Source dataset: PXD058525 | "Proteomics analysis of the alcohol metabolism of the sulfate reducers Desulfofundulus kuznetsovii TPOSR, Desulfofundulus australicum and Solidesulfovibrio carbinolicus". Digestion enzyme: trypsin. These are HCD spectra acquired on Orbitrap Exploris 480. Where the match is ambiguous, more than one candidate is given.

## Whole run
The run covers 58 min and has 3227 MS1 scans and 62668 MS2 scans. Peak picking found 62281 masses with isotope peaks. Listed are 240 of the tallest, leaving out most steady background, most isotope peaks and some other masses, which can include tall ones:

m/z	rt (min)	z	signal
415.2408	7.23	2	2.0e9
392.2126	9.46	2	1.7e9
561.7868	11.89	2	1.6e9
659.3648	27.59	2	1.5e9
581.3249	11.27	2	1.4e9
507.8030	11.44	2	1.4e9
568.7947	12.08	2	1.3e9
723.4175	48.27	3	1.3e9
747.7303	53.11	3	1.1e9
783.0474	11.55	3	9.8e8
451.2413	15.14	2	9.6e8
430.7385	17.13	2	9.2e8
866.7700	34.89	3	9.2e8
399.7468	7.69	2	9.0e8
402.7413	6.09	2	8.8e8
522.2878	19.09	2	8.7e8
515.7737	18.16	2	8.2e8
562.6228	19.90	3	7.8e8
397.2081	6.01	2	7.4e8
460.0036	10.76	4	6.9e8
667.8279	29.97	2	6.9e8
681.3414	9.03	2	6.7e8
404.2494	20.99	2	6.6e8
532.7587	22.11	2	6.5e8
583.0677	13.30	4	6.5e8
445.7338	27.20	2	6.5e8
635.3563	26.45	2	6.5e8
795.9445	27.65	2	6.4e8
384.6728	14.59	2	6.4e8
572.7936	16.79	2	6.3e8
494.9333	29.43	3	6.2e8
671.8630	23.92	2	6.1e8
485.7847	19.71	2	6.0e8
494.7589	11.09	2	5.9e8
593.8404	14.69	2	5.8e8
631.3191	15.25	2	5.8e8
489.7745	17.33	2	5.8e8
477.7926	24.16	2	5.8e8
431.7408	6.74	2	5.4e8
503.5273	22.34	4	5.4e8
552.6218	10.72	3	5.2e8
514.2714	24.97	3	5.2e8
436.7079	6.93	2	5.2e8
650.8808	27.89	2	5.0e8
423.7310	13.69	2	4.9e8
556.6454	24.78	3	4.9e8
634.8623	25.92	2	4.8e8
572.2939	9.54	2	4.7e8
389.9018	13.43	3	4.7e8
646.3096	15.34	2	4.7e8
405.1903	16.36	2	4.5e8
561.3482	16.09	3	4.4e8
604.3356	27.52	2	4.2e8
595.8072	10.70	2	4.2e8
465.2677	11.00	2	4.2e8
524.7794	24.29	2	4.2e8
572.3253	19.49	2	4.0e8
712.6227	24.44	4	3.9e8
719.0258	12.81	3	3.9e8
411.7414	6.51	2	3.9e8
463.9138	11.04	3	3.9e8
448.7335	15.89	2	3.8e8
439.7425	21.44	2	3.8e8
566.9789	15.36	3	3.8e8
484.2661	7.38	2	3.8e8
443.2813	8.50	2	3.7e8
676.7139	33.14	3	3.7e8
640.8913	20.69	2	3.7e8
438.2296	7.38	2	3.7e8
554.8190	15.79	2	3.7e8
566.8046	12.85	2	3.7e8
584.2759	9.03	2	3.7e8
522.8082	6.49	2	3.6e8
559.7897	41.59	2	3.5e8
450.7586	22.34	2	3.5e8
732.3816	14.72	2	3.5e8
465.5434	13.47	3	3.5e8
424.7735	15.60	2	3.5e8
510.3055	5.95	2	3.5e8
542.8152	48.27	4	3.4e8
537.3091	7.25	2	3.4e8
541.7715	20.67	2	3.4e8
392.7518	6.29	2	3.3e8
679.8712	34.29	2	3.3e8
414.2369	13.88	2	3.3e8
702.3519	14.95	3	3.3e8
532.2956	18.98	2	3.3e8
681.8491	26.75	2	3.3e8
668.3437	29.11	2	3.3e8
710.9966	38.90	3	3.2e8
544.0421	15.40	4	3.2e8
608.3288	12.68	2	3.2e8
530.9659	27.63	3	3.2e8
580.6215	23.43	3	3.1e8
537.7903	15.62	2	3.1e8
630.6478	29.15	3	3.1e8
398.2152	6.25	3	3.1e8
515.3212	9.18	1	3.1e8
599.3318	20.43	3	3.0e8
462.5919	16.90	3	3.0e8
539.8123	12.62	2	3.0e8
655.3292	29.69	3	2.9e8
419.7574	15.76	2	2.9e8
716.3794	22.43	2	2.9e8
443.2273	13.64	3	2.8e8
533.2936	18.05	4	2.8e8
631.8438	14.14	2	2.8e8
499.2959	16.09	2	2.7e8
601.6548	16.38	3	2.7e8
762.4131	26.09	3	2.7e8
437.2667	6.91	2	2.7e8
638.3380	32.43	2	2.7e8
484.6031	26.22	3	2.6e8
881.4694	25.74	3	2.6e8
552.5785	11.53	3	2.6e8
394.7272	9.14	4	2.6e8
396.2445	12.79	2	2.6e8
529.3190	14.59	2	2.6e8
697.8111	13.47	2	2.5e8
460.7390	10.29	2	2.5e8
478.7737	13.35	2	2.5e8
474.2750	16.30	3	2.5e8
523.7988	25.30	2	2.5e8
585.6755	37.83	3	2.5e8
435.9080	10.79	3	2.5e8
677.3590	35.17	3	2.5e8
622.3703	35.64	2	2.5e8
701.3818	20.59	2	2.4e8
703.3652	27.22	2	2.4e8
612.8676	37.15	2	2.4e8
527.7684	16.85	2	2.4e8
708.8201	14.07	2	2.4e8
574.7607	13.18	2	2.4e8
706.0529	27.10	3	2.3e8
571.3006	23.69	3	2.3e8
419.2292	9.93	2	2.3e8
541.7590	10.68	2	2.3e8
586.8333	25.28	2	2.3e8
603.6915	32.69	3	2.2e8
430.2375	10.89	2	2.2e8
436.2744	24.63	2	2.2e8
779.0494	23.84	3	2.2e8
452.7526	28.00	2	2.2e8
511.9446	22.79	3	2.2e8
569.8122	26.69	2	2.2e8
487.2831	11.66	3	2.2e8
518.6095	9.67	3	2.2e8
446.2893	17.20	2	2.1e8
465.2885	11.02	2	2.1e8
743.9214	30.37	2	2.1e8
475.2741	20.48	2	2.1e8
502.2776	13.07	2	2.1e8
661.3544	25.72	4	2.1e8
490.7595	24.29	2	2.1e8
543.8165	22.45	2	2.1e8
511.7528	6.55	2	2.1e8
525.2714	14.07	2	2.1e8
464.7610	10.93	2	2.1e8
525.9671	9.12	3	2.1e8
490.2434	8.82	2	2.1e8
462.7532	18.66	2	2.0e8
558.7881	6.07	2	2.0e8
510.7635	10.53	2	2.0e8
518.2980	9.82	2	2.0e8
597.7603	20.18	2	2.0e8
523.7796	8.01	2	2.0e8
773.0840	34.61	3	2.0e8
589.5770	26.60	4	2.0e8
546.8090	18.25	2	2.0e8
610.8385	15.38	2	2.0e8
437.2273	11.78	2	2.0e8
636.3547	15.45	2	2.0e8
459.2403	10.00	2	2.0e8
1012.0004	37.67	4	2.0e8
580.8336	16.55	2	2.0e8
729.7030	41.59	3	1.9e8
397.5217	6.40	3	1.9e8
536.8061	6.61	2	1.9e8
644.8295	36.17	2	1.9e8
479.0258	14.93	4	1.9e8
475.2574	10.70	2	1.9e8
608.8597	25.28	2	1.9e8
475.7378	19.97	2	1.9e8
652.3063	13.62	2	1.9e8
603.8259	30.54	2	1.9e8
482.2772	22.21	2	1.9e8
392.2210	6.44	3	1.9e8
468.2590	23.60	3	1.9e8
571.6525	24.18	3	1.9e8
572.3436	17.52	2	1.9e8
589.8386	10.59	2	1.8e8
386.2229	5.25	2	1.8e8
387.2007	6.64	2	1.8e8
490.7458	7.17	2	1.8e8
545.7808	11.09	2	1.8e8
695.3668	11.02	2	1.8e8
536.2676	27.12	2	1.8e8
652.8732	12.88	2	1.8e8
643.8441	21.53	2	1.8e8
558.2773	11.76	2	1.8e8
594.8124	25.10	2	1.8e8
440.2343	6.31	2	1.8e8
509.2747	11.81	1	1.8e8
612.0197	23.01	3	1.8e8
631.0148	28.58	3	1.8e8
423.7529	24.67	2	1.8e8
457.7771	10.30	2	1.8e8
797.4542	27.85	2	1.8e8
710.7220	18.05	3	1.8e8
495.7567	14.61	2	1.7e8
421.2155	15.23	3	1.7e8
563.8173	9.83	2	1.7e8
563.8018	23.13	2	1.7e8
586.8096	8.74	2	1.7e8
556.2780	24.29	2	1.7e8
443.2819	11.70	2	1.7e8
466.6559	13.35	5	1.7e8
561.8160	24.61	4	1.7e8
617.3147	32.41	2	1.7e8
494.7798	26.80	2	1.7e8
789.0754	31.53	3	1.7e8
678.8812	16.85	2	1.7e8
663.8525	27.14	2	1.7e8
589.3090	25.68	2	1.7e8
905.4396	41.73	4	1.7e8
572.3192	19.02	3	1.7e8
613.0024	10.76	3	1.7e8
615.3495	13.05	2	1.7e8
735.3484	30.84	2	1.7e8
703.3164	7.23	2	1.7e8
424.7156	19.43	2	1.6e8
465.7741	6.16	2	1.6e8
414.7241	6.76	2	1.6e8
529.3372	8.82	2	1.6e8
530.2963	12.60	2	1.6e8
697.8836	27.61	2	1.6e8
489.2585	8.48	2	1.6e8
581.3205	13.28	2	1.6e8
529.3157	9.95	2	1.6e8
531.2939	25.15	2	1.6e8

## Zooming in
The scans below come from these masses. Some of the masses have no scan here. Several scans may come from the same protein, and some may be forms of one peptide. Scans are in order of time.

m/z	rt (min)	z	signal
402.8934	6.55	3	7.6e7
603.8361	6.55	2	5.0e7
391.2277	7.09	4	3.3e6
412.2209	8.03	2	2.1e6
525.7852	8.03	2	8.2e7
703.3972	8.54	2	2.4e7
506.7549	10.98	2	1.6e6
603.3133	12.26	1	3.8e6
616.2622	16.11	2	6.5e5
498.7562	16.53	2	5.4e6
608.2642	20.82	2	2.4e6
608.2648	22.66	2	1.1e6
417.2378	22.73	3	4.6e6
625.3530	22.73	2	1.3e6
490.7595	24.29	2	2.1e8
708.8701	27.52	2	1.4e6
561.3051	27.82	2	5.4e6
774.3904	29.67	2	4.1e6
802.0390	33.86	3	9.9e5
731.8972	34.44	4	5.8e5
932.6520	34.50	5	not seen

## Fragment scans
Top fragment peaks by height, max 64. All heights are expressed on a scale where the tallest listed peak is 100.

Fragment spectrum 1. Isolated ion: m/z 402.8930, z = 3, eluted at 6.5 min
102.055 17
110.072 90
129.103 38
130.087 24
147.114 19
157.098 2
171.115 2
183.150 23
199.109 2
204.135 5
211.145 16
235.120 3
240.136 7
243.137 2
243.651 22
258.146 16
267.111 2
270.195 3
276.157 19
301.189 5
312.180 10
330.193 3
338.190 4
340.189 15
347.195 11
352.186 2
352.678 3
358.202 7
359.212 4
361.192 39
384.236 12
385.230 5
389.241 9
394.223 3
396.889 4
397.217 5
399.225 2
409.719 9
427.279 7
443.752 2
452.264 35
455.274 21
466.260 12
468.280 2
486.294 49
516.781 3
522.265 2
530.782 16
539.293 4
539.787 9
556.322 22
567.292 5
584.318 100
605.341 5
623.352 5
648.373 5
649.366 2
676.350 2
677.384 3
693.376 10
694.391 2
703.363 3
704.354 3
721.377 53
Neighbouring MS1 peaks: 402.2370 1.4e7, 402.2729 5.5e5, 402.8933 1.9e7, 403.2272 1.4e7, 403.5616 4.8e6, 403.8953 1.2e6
Peak labels:
102.055 immonium E
110.072 immonium H
129.103 y1-H2O
130.087 y1-NH3
147.114 y1
183.150 int. PI-CO
211.145 int. PI
235.120 int. HP
243.137 int. IE
243.651 y4++
258.146 y2-H2O
267.111 int. EH
270.195 b2
276.157 y2
312.180 y5++
340.189 int. PIE
352.186 b6-H2O++
352.678 b6-NH3++
361.192 b6++
384.236 b3
389.241 y3
396.889 prec-H2O+++
397.217 prec-NH3+++
409.719 b7++
427.279 a4
455.274 b4
466.260 b8++
468.280 y4-H2O
486.294 y4
516.781 y9-H2O++
522.265 b9-NH3++
530.782 b9++
556.322 a5
567.292 b5-NH3
584.318 b5
605.341 y5-H2O
623.352 y5
703.363 b6-H2O
704.354 b6-NH3
721.377 b6
Ranked matches:
1. RINAEHPIEK (99%)
From: Ketol-acid reductoisomerase (NADP(+)) (ilvC, A0A4P6I1G9, Solidesulfovibrio carbinolicus)

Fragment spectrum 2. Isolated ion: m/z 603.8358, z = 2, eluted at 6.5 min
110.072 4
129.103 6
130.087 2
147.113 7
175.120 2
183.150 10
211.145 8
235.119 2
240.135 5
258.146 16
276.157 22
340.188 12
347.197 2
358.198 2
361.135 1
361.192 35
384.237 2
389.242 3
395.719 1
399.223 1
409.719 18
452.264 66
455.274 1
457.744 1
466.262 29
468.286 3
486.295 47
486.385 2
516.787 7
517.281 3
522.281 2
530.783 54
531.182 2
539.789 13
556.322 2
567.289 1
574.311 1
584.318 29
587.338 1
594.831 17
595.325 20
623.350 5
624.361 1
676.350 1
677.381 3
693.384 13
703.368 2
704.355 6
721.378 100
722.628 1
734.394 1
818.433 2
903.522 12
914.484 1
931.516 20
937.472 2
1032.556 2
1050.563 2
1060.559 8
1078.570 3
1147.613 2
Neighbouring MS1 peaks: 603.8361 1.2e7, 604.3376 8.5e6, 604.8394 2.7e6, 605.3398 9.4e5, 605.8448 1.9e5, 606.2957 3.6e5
Same neutral mass as scan 1, in a different charge state and at about the same time. The peaks in common include scan 1's b7++, b8++, b9++, y1, y2, y3, y4 and y5.
Peak labels:
110.072 immonium H
129.103 y1-H2O
130.087 y1-NH3
147.113 y1
183.150 int. PI-CO
211.145 int. PI
235.119 int. HP
258.146 y2-H2O
276.157 y2
340.188 int. PIE
361.192 b6++
384.237 b3
389.242 y3
409.719 b7++
455.274 b4
457.744 b8-NH3++
466.262 b8++
468.286 y4-H2O
486.295 y4
530.783 b9++
556.322 a5
567.289 b5-NH3
584.318 b5
594.831 prec-H2O++
595.325 prec-NH3++
623.350 y5
693.384 a6
703.368 b6-H2O
704.355 b6-NH3
721.378 b6
818.433 b7
903.522 a8
914.484 b8-NH3
931.516 b8
937.472 y8
1032.556 y9-H2O
1050.563 y9
1060.559 b9
Ranked matches:
1. RINAEHPIEK (99%)
From: Ketol-acid reductoisomerase (NADP(+)) (ilvC, A0A4P6I1G9, Solidesulfovibrio carbinolicus)

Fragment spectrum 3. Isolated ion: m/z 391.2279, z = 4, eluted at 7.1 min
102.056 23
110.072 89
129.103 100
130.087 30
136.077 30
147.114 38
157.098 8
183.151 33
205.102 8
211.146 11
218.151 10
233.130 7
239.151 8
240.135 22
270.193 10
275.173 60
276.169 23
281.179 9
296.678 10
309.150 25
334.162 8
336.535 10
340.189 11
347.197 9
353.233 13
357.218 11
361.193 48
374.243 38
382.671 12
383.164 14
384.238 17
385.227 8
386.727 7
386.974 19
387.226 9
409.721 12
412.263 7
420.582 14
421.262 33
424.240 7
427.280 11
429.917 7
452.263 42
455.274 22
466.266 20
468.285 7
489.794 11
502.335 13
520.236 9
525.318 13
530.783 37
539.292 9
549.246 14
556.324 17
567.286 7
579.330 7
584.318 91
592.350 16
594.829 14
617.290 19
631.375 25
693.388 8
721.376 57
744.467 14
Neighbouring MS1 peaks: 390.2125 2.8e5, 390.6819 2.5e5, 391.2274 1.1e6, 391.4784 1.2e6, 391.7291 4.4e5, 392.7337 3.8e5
Against scan 1, this peptide measures about 355.23 Da heavier. The peaks in common include scan 1's b4, b5, b6, b6++, b7++, b8++, b9++ and y1. Moved by the same mass, divided by the ion's charge: that scan's y2 to 631.375 (y6 here), y3 to 744.467 (y7 here), y4++ to 421.262 (y8++ here), y5++ to 489.794 (y9++ here).
Peak labels:
102.056 immonium E
110.072 immonium H
129.103 y1-H2O
130.087 y1-NH3
147.114 y1
157.098 int. VG
183.151 int. PI-CO
211.146 int. PI
218.151 y2
270.193 b2
275.173 y3
281.179 y8+++
340.189 int. PIE
357.218 y4-NH3
361.193 b6++
374.243 y4
384.238 b3
386.727 prec-H2O++++
386.974 prec-NH3++++
387.226 prec-NH3++++ 13C
409.721 b7++
412.263 y8-H2O++
421.262 y8++
427.280 a4
429.917 b11+++
455.274 b4
466.266 b8++
468.285 int. PIEK
489.794 y9++
502.335 y5
530.783 b9++
556.324 a5
567.286 b5-NH3
584.318 b5
594.829 b10++
631.375 y6
721.376 b6
744.467 y7
Ranked matches:
1. RINAEHPIEKVGAK (99%)
From: Ketol-acid reductoisomerase (NADP(+)) (ilvC, A0A4P6I1G9, Solidesulfovibrio carbinolicus)

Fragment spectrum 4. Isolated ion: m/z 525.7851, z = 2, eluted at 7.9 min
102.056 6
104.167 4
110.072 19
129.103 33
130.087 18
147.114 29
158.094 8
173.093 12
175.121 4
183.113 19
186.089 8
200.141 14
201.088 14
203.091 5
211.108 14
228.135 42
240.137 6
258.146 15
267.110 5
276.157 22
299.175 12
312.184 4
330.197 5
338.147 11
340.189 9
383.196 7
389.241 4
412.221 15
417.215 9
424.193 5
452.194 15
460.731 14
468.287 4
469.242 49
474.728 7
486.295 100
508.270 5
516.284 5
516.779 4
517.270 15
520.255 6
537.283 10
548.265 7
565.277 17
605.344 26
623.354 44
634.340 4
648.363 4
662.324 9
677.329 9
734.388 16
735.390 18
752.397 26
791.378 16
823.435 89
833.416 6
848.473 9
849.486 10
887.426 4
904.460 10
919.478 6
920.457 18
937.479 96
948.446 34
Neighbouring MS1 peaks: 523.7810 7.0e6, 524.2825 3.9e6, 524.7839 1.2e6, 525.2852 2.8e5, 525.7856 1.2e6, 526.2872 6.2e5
Relative to scan 2, this peptide measures about 156.10 Da lighter. Shared peaks include that scan's y1, y2, y3, y4, y5 and y8. Moved by the same mass: scan 2's b3 to 228.135 (b2 here), b4 to 299.175 (b3 here), b6 to 565.277 (b5 here), b7 to 662.324 (b6 here), b9 to 904.460 (b8 here).
Peak labels:
102.056 immonium E
110.072 immonium H
129.103 y1-H2O
130.087 y1-NH3
147.114 y1
158.094 int. NA-CO
173.093 int. AE-CO
186.089 int. NA
200.141 a2
201.088 int. AE
211.108 b2-NH3
228.135 b2
258.146 y2-H2O
267.110 int. EH
276.157 y2
299.175 b3
312.184 y5++
338.147 int. AEH
340.189 int. PIE
389.241 y3
412.221 y7++
452.194 int. NAEH
460.731 y8-NH3++
468.287 y4-H2O
469.242 y8++
486.295 y4
516.779 prec-H2O++
517.270 prec-NH3++
537.283 a5
565.277 b5
605.344 y5-H2O
623.354 y5
662.324 b6
734.388 y6-H2O
752.397 y6
823.435 y7
887.426 b8-NH3
904.460 b8
920.457 y8-NH3
937.479 y8
Ranked matches:
1. INAEHPIEK (99%)
From: Ketol-acid reductoisomerase (NADP(+)) (ilvC, A0A4P6I1G9, Solidesulfovibrio carbinolicus)

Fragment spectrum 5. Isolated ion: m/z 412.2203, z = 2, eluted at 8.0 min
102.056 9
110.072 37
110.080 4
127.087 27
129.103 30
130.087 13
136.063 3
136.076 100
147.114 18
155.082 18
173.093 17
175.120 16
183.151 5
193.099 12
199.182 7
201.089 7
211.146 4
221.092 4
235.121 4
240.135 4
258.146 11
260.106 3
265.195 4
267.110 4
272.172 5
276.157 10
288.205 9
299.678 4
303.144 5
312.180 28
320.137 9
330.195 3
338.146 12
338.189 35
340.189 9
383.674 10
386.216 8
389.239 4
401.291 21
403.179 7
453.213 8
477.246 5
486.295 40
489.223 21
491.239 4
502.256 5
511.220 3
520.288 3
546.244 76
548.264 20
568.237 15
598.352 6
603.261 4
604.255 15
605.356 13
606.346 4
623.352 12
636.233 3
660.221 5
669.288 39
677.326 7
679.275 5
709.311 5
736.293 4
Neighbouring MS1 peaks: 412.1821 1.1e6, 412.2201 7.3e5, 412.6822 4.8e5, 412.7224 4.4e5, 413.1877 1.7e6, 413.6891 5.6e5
Against scan 4, this peptide measures about 227.13 Da lighter. The two peak together, so the shorter may have broken off the longer in the ion source. Shared peaks include scan 4's y1, y2, y3, y4, y5 and y5++. Shifted by that mass: that scan's b5 to 338.146 (b3 here), b8 to 677.326 (b6 here).
Peak labels:
102.056 immonium E
110.072 immonium H
129.103 y1-H2O
130.087 y1-NH3
147.114 y1
173.093 a2
201.089 b2
258.146 y2-H2O
276.157 y2
312.180 y5++
320.137 b3-H2O
338.146 b3
340.189 int. PIE
389.239 y3
477.246 int. EHPI
486.295 y4
623.352 y5
677.326 b6
Ranked matches:
1. AEHPIEK (99%)
From: Ketol-acid reductoisomerase (NADP(+)) (ilvC, A0A4P6I1G9, Solidesulfovibrio carbinolicus)

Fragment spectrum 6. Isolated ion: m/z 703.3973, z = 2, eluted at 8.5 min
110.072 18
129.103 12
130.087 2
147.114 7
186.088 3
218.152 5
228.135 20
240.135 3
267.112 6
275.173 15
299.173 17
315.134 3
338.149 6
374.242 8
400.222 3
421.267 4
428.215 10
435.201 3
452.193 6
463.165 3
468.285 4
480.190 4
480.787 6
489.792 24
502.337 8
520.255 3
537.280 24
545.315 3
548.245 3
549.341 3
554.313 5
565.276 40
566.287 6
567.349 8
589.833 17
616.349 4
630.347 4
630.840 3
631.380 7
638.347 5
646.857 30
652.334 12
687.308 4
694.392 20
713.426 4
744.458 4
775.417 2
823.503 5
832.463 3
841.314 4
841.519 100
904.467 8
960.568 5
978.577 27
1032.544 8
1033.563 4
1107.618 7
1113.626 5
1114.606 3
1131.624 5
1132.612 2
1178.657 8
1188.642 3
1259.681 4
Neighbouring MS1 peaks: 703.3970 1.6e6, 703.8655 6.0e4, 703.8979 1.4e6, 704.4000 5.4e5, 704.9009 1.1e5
Relative to scan 3, the neutral mass is about 156.10 Da lighter. Shared peaks include scan 3's y2, y3, y4, y5, y6, y7, y8++ and y9++. Shifted by that mass: that scan's b3 to 228.135 (b2 here), b4 to 299.173 (b3 here), b5 to 428.215 (b4 here), b6 to 565.276 (b5 here).
Peak labels:
110.072 immonium H
129.103 y1-H2O
130.087 y1-NH3
147.114 y1
186.088 int. NA
218.152 y2
228.135 b2
267.112 int. EH
275.173 y3
299.173 b3
315.134 int. NAE
338.149 int. AEH
374.242 y4
400.222 a4
421.267 y8++
428.215 b4
435.201 int. AEHP
452.193 int. NAEH
468.285 int. PIEK
480.787 y9-H2O++
489.792 y9++
502.337 y5
537.280 a5
548.245 b5-NH3
554.313 y10++
565.276 b5
567.349 int. PIEKV
589.833 y11++
630.347 b12++
631.380 y6
638.347 y12-NH3++
646.857 y12++
694.392 prec-H2O++
744.458 y7
775.417 b7
823.503 y8-H2O
841.519 y8
960.568 y9-H2O
978.577 y9
1032.544 b9
1107.618 y10
1131.624 b10
1178.657 y11
1188.642 b11
1259.681 b12
Ranked matches:
1. INAEHPIEKVGAK (99%)
From: Ketol-acid reductoisomerase (NADP(+)) (ilvC, A0A4P6I1G9, Solidesulfovibrio carbinolicus)

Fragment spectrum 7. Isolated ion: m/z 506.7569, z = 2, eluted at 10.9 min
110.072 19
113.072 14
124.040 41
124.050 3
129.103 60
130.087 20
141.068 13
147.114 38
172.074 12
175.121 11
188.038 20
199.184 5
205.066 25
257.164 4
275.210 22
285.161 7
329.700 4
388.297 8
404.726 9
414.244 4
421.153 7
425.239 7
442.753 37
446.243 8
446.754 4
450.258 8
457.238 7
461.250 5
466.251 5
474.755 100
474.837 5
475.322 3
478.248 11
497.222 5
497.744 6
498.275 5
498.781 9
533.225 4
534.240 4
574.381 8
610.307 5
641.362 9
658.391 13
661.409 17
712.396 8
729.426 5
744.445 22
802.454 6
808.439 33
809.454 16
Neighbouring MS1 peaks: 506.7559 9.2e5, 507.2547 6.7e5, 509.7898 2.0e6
Peak labels:
129.103 y1-H2O
130.087 y1-NH3
141.068 b2-CH4SO
147.114 y1
205.066 b2
275.210 y2
388.297 y3
404.726 y6++
446.243 y7-CH4SO++
474.755 prec-CH4SO++
478.248 y7++
497.744 prec-H2O++
534.240 int. M[Oxidation]SWL
574.381 y4
661.409 y5
744.445 y6-CH4SO
808.439 y6
Ranked matches:
1. GM[Oxidation]M[Oxidation]SWLKK (99%)
From: Ketol-acid reductoisomerase (NADP(+)) (ilvC, A0A4P6I1G9, Solidesulfovibrio carbinolicus)

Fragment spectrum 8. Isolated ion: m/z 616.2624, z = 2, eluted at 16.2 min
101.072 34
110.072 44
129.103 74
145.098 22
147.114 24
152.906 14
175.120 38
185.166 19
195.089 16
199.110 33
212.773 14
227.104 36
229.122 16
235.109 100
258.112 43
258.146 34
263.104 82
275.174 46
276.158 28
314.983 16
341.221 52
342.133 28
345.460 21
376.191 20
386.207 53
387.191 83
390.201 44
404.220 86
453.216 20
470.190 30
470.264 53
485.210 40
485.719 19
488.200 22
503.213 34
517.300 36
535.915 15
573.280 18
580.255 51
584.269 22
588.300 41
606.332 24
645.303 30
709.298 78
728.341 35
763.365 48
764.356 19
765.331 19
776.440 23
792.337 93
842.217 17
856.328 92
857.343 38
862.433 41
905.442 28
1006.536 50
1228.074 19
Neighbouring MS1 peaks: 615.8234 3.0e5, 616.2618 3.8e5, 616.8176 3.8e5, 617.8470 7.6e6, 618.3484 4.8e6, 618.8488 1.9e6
Peak labels:
175.120 y1
235.109 a2
263.104 b2
376.191 b3
453.216 y8-CH4SO++
485.210 y8++
580.255 y5
645.303 y6-CH4SO
709.298 y6
792.337 y7-CH4SO
856.328 y7
Ranked matches:
1. DFIM[Oxidation]ENM[Oxidation]SGR (99%)
From: Ketol-acid reductoisomerase (NADP(+)) (ilvC, A0A4P6I1G9, Solidesulfovibrio carbinolicus)

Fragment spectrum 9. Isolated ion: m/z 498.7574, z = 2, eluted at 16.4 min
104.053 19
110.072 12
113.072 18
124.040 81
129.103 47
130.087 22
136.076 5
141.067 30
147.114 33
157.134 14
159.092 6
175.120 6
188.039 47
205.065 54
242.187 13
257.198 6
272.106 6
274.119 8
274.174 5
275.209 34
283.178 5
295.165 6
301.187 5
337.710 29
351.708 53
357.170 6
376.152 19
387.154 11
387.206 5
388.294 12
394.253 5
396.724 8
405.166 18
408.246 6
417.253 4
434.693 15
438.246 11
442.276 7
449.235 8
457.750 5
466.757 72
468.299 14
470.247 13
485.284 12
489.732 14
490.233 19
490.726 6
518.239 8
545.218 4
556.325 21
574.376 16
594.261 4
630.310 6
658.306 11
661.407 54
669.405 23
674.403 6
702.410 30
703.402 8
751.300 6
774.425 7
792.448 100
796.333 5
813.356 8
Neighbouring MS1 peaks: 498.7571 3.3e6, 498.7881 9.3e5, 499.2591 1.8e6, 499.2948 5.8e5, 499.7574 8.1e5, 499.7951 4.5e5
Against scan 7, the neutral mass is about 16.00 Da lighter. Recurring here: scan 7's b2, y1, y2, y3, y4 and y5. Moved by the same mass, divided by the ion's charge: scan 7's y6 to 792.448, y6++ to 396.724, y7++ to 470.247.
Peak labels:
104.053 immonium M
129.103 y1-H2O
130.087 y1-NH3
141.067 b2-CH4SO
147.114 y1
159.092 immonium W
205.065 b2
257.198 y2-H2O
272.106 b3-CH4SO
275.209 y2
387.206 int. SWL
388.294 y3
396.724 y6++
438.246 y7-CH4SO++
466.757 prec-CH4SO++
470.247 y7++
545.218 b5-CH4SO
574.376 y4
658.306 b6-CH4SO
661.407 y5
792.448 y6
Ranked matches:
1. GM[Oxidation]MSWLKK (99%)
From: Ketol-acid reductoisomerase (NADP(+)) (ilvC, A0A4P6I1G9, Solidesulfovibrio carbinolicus)

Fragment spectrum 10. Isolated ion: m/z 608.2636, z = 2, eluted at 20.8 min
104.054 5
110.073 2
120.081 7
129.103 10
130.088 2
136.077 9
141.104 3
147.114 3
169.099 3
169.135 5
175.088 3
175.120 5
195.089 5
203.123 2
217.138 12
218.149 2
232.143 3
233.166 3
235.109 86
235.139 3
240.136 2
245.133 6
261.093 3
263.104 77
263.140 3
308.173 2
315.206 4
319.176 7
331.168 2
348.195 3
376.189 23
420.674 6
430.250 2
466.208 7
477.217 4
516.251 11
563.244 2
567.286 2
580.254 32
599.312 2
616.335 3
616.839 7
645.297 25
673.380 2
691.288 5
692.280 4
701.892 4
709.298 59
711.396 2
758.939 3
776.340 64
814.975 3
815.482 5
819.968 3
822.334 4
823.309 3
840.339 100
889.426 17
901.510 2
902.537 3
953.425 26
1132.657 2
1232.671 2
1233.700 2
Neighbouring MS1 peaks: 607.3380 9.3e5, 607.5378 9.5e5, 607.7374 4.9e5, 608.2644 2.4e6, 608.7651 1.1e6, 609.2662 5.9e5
Compared with scan 8, this peptide measures about 16.00 Da lighter. Recurring here: that scan's b2, b3, y1, y5 and y6. Moved by the same mass, divided by the ion's charge: scan 8's y7 to 840.339, y8++ to 477.217.
Peak labels:
104.054 immonium M
120.081 immonium F
175.120 y1
217.138 int. IM-CO
232.143 y2
235.109 a2
245.133 int. IM
261.093 int. ME
263.104 b2
319.176 y3
348.195 a3
376.189 b3
420.674 y7++
466.208 y4
477.217 y8++
580.254 y5
645.297 y6-CH4SO
691.288 y6-H2O
709.298 y6
776.340 y7-CH4SO
822.334 y7-H2O
823.309 y7-NH3
840.339 y7
889.426 y8-CH4SO
953.425 y8
Ranked matches:
1. DFIMENM[Oxidation]SGR (99%)
From: Ketol-acid reductoisomerase (NADP(+)) (ilvC, A0A4P6I1G9, Solidesulfovibrio carbinolicus)

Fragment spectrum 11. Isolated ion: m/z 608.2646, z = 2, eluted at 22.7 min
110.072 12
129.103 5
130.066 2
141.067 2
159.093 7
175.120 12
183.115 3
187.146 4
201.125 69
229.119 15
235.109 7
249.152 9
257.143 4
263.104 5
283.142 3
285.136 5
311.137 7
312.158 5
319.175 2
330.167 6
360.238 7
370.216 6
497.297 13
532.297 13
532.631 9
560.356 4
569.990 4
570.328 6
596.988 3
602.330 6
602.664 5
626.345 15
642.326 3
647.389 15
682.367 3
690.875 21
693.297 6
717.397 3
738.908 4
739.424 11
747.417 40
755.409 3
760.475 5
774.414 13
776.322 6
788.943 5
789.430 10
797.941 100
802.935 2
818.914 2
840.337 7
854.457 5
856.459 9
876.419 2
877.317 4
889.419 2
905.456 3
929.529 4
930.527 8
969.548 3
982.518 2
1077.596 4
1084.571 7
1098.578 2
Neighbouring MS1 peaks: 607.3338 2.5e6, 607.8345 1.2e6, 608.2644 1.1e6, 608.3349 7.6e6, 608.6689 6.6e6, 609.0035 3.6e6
Same precursor as scan 10, but 2 min later. A modification may sit on another residue here, which would move the fragments between the two sites. The peaks in common include scan 10's b2, y1, y3 and y7.
Peak labels:
175.120 y1
235.109 a2
263.104 b2
319.175 y3
693.297 y6
840.337 y7
889.419 y8-CH4SO
Ranked matches:
1. DFIM[Oxidation]ENMSGR (90%)
From: Ketol-acid reductoisomerase (NADP(+)) (ilvC, A0A4P6I1G9, Solidesulfovibrio carbinolicus)
Likely co-fragmented peptide: DLTIERLQDIEHGKR (3+), giving b2 229.119, b3 330.167, y3 360.238, y4 497.297, y6 739.424, y7 854.457, b9 1084.571

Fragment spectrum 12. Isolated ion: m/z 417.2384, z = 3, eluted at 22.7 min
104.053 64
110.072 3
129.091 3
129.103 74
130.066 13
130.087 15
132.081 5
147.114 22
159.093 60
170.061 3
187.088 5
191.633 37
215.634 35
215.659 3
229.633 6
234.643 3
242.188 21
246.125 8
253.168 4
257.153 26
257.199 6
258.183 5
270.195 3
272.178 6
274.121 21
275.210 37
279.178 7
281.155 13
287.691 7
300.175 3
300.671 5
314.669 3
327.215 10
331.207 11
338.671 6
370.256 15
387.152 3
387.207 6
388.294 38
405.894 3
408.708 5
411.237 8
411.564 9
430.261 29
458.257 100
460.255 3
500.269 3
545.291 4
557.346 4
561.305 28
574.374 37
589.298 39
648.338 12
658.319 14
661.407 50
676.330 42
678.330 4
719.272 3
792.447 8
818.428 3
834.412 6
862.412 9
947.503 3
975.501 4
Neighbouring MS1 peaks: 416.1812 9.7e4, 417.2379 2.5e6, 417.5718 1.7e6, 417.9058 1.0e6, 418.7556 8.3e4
Compared with scan 7, this peptide measures about 237.19 Da heavier. Recurring here: that scan's y1, y2, y3, y4 and y5.
Peak labels:
104.053 immonium M
129.103 y1-H2O
130.087 y1-NH3
147.114 y1
159.093 immonium W
229.633 b4++
242.188 int. LK
246.125 int. SW-CO
253.168 b2-NH3
257.199 y2-H2O
258.183 y2-NH3
270.195 b2
272.178 int. WL-CO
274.121 int. SW
275.210 y2
279.178 y4-NH3++
287.691 y4++
300.175 int. WL
327.215 b3
331.207 y5++
338.671 b6++
387.207 int. SWL
388.294 y3
411.237 prec-H2O+++
411.564 prec-NH3+++
430.261 a4
458.257 b4
557.346 y4-NH3
561.305 a5
574.374 y4
589.298 b5
648.338 a6
658.319 b6-H2O
661.407 y5
676.330 b6
792.447 y6
834.412 a7
862.412 b7
947.503 a8
975.501 b8
Ranked matches:
1. LRGMMSWLKK (99%)
From: Ketol-acid reductoisomerase (NADP(+)) (ilvC, A0A4P6I1G9, Solidesulfovibrio carbinolicus)

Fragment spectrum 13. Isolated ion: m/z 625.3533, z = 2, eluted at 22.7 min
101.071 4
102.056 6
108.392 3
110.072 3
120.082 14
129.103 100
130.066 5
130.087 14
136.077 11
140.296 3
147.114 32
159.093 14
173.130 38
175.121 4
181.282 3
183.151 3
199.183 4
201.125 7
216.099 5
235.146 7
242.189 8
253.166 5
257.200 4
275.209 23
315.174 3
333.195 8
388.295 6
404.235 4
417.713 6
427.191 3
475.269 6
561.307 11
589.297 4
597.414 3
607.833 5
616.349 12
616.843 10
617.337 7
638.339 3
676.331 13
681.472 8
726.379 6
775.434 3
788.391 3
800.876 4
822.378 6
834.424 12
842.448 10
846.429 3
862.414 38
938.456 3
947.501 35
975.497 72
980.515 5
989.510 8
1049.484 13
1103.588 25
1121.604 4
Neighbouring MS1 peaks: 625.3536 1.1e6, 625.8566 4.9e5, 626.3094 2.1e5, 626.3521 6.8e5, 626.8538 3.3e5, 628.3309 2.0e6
Same neutral mass as scan 12, in a different charge state and at about the same time. Shared peaks include scan 12's b5, b6, b7, b8, y1, y2 and y3.
Peak labels:
129.103 y1-H2O
130.087 y1-NH3
147.114 y1
159.093 immonium W
242.189 int. LK
253.166 b2-NH3
257.200 y2-H2O
275.209 y2
388.295 y3
561.307 a5
589.297 b5
616.349 prec-H2O++
616.843 prec-NH3++
676.331 b6
862.414 b7
947.501 a8
975.497 b8
980.515 y8
1103.588 b9
Ranked matches:
1. LRGMMSWLKK (99%)
From: Ketol-acid reductoisomerase (NADP(+)) (ilvC, A0A4P6I1G9, Solidesulfovibrio carbinolicus)

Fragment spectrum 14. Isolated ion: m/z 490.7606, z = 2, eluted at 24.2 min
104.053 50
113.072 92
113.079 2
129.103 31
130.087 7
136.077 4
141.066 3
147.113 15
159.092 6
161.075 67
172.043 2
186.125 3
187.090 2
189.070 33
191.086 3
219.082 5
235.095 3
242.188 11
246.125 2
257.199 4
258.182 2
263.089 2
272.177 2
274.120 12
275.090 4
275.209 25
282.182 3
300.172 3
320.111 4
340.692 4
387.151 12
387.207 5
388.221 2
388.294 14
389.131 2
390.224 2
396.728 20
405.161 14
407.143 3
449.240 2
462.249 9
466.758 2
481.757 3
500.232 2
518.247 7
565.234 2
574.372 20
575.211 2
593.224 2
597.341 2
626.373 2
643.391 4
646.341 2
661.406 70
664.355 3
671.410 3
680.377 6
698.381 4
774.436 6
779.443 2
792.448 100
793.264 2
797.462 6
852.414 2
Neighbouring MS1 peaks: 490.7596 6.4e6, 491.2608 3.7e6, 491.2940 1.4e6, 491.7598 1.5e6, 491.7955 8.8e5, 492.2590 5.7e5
Against scan 9, this peptide measures about 15.99 Da lighter. Recurring here: that scan's y1, y2, y3, y4, y5, y6 and y6++. Moved by the same mass, divided by the ion's charge: that scan's b2 to 189.070, y7++ to 462.249.
Peak labels:
104.053 immonium M
129.103 y1-H2O
130.087 y1-NH3
147.113 y1
159.092 immonium W
161.075 a2
189.070 b2
191.086 int. MS-CO
219.082 int. MS
235.095 int. MM-CO
242.188 int. LK
246.125 int. SW-CO
257.199 y2-H2O
258.182 y2-NH3
263.089 int. MM
272.177 int. WL-CO
274.120 int. SW
275.209 y2
300.172 int. WL
320.111 b3
387.151 int. MSW-H2O
387.207 int. SWL
388.294 y3
389.131 b4-H2O
396.728 y6++
405.161 int. MSW
407.143 b4
462.249 y7++
481.757 prec-H2O++
518.247 int. MSWL
574.372 y4
575.211 b5-H2O
593.224 b5
643.391 y5-H2O
661.406 y5
774.436 y6-H2O
792.448 y6
Ranked matches:
1. GMMSWLKK (99%)
From: Ketol-acid reductoisomerase (NADP(+)) (ilvC, A0A4P6I1G9, Solidesulfovibrio carbinolicus)

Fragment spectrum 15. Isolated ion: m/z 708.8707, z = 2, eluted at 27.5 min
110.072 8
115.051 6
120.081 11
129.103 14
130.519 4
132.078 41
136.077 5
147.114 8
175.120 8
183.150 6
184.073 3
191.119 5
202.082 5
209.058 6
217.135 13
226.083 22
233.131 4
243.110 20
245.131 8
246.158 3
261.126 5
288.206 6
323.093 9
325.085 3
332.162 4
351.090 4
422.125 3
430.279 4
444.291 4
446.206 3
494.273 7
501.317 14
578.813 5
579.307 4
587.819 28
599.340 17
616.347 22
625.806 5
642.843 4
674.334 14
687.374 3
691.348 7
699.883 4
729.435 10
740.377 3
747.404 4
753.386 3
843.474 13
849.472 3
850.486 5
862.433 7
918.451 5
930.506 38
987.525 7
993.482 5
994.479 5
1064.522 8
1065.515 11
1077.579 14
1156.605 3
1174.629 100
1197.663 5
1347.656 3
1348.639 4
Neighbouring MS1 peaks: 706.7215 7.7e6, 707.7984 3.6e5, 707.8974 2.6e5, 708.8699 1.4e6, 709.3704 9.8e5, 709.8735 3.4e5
Peak labels:
120.081 immonium F
175.120 y1
184.073 int. SN-H2O
202.082 int. SN
217.135 int. PF-CO
226.083 b2-NH3
243.110 b2
245.131 int. PF
246.158 y2
332.162 int. PFS
430.279 y4
446.206 int. PFSN
501.317 y5
578.813 y11-H2O++
579.307 y11-NH3++
587.819 y11++
616.347 y6
642.843 y12-H2O++
729.435 y7
843.474 y8
930.506 y9
1077.579 y10
1156.605 y11-H2O
1174.629 y11
Ranked matches:
1. NQPFSNIDAAIAR (99%)
From: 3,4-dihydroxy-2-butanone 4-phosphate synthase (ribB, A0A4P6I3P2, Solidesulfovibrio carbinolicus)

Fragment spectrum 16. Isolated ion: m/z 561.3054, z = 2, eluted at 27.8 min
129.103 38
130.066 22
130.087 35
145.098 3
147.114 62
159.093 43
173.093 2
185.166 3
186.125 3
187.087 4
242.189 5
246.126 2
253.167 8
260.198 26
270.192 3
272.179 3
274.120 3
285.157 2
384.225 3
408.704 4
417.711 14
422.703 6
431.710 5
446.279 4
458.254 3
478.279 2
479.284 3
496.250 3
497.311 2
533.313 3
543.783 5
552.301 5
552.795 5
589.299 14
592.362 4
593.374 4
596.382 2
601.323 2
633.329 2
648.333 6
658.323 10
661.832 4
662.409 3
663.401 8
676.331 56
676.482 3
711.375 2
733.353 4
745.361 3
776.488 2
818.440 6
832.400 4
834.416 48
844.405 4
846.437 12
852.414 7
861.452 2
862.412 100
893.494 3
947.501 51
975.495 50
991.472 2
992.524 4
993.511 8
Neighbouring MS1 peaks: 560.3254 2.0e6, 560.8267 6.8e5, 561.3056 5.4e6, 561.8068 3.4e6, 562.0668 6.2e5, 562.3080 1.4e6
Relative to scan 13, this peptide measures about 128.10 Da lighter. Recurring here: scan 13's b5, b6, b7, b8 and y1. Shifted by that mass: that scan's y3 to 260.198 (y2 here), y8 to 852.414 (y7 here).
Peak labels:
129.103 y1-H2O
130.087 y1-NH3
147.114 y1
159.093 immonium W
242.189 y2-H2O
246.126 int. SW-CO
253.167 b2-NH3
260.198 y2
270.192 b2
274.120 int. SW
417.711 y7-H2O++
422.703 b7-H2O++
431.710 b7++
446.279 y3
458.254 b4
496.250 y8-NH3++
533.313 y4
552.301 prec-H2O++
552.795 prec-NH3++
589.299 b5
648.333 a6
658.323 b6-H2O
676.331 b6
834.416 a7
844.405 b7-H2O
852.414 y7
862.412 b7
947.501 a8
975.495 b8
Ranked matches:
1. LRGMMSWLK (99%)
From: Ketol-acid reductoisomerase (NADP(+)) (ilvC, A0A4P6I1G9, Solidesulfovibrio carbinolicus)

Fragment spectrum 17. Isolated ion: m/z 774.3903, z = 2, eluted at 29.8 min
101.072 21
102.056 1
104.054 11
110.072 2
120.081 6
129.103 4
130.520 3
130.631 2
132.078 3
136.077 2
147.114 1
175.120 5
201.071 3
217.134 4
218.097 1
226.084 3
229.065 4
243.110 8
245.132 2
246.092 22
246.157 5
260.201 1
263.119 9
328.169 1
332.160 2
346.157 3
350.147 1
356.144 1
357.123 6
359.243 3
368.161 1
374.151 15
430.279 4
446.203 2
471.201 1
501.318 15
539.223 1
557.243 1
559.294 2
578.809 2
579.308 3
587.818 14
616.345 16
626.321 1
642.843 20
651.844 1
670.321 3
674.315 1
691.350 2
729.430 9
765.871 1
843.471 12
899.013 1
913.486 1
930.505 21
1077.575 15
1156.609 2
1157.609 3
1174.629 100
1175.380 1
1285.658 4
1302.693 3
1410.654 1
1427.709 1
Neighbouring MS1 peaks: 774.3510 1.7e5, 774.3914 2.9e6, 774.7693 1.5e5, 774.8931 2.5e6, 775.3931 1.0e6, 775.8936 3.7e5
Relative to scan 15, this peptide measures about 131.04 Da heavier. The peaks in common include scan 15's y5, y6, y7, y8, y9, y10, y11 and y11++. Shifted by that mass: scan 15's b2 to 374.151 (b3 here).
Peak labels:
101.072 immonium Q
104.054 immonium M
120.081 immonium F
175.120 y1
217.134 int. PF-CO
218.097 a2
229.065 b2-NH3
243.110 int. NQ
245.132 int. PF
246.092 b2
246.157 y2
332.160 int. PFS
346.157 a3
356.144 b3-H2O
357.123 b3-NH3
359.243 y3
374.151 b3
430.279 y4
446.203 int. PFSN
471.201 b4
501.318 y5
559.294 int. PFSNI
578.809 y11-H2O++
579.308 y11-NH3++
587.818 y11++
616.345 y6
642.843 y12-H2O++
651.844 y12++
674.315 int. PFSNID
729.430 y7
765.871 prec-NH3++
843.471 y8
913.486 y9-NH3
930.505 y9
1077.575 y10
1156.609 y11-H2O
1157.609 y11-NH3
1174.629 y11
1285.658 y12-NH3
1302.693 y12
Ranked matches:
1. MNQPFSNIDAAIAR (99%)
From: 3,4-dihydroxy-2-butanone 4-phosphate synthase (ribB, A0A4P6I3P2, Solidesulfovibrio carbinolicus)

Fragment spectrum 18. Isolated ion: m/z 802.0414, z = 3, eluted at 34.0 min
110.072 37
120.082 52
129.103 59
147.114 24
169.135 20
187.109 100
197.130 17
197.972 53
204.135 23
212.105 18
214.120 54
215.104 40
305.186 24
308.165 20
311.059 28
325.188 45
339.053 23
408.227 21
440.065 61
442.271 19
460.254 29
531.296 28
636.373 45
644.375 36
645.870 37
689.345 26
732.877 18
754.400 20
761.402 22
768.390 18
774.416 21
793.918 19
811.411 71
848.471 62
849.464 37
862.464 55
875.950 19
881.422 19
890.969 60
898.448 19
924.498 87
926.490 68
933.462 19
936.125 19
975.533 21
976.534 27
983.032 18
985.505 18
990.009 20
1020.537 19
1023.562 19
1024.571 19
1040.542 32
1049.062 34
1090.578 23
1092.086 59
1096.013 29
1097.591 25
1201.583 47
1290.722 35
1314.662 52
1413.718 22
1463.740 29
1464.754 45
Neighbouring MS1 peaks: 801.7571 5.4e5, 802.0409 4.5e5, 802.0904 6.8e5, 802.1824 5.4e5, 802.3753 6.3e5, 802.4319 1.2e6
Peak labels: none
Ranked matches: none found
Some peaks fit a peptide that may have been co-isolated: GLIAHGFDLVSGGTDNHLVLVDLTNKDVTGK (4+), giving y1 147.114, y2 204.135, b8 811.411, y8 862.464, b9 924.498, b10 1023.562, y10 1090.578

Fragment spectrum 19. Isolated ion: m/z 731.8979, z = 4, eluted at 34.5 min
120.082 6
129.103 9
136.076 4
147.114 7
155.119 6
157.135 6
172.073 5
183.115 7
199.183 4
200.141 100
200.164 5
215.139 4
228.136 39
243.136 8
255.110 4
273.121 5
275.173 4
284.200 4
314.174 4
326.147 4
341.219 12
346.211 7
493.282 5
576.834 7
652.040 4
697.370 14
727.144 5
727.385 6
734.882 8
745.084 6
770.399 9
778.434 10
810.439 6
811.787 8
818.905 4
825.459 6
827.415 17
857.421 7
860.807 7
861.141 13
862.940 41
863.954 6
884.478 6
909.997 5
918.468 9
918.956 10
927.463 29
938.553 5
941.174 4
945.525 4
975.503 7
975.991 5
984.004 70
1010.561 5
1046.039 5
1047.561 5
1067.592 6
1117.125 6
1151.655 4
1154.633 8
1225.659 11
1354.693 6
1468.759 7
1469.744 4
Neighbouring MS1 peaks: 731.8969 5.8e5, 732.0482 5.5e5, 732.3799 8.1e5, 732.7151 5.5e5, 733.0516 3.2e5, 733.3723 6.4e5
Peak labels:
120.082 immonium F
129.103 y1-H2O
147.114 y1
172.073 b2
255.110 b3-H2O
273.121 b3
326.147 b4-H2O
727.144 prec-H2O++++
727.385 prec-NH3++++
745.084 y22+++
810.439 y16++
811.787 y24+++
860.807 y25+++
861.141 y25+++ 13C
884.478 y26+++
909.997 y18++
945.525 y19++
1117.125 y22++
Ranked matches:
1. NGTAFTVTIEAAKDVTTGVSAADRVTTVK at M+1 (90%)
From: 3,4-dihydroxy-2-butanone 4-phosphate synthase (ribB, A0A4P6I3P2, Solidesulfovibrio carbinolicus)

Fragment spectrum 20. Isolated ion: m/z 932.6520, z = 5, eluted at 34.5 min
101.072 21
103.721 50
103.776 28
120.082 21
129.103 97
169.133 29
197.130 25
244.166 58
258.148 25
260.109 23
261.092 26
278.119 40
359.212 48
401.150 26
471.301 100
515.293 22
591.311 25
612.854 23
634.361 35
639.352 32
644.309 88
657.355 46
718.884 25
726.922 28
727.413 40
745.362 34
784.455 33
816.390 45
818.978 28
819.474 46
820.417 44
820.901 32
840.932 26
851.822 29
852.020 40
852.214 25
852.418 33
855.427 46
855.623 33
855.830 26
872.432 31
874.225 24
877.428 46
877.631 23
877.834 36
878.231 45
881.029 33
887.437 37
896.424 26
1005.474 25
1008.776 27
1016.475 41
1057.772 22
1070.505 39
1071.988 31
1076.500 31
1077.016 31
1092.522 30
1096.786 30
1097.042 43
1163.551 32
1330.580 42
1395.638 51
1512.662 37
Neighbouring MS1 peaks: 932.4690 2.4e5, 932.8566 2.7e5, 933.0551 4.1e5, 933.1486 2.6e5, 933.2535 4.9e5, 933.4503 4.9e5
Peak labels: none
Ranked matches: unidentified

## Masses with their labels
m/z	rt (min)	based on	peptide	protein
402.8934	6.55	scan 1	RINAEHPIEK	ilvC
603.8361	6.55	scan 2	RINAEHPIEK	ilvC
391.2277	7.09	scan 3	RINAEHPIEKVGAK	ilvC
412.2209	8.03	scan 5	AEHPIEK	ilvC
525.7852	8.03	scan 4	INAEHPIEK	ilvC
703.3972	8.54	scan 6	INAEHPIEKVGAK	ilvC
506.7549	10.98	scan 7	GM[Oxidation]M[Oxidation]SWLKK	ilvC
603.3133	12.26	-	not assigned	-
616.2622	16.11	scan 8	DFIM[Oxidation]ENM[Oxidation]SGR	ilvC
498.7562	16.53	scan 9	GM[Oxidation]MSWLKK	ilvC
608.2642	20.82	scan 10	DFIMENM[Oxidation]SGR	ilvC
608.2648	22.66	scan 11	DFIM[Oxidation]ENMSGR	ilvC
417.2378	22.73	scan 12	LRGMMSWLKK	ilvC
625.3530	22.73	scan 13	LRGMMSWLKK	ilvC
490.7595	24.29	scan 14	GMMSWLKK	ilvC
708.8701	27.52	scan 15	NQPFSNIDAAIAR	ribB
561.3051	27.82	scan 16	LRGMMSWLK	ilvC
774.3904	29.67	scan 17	MNQPFSNIDAAIAR	ribB
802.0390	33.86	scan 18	not assigned	-
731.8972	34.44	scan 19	NGTAFTVTIEAAKDVTTGVSAADRVTTVK at M+1	ribB
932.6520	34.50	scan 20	not assigned	-

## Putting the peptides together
- Scans 1, 2, 3, 4, 5, 6, 7, 8, 9, 10, 11, 12, 13, 14 and 16: 9 peptides of Ketol-acid reductoisomerase (NADP(+)) (ilvC, A0A4P6I1G9, Solidesulfovibrio carbinolicus). These scans cover residues 289-298 and 306-329 of its 329 residues.
- Scans 15, 17 and 19: 3 peptides of 3,4-dihydroxy-2-butanone 4-phosphate synthase (ribB, A0A4P6I3P2, Solidesulfovibrio carbinolicus). These scans cover residues 1-14 and 90-118 of its 214 residues.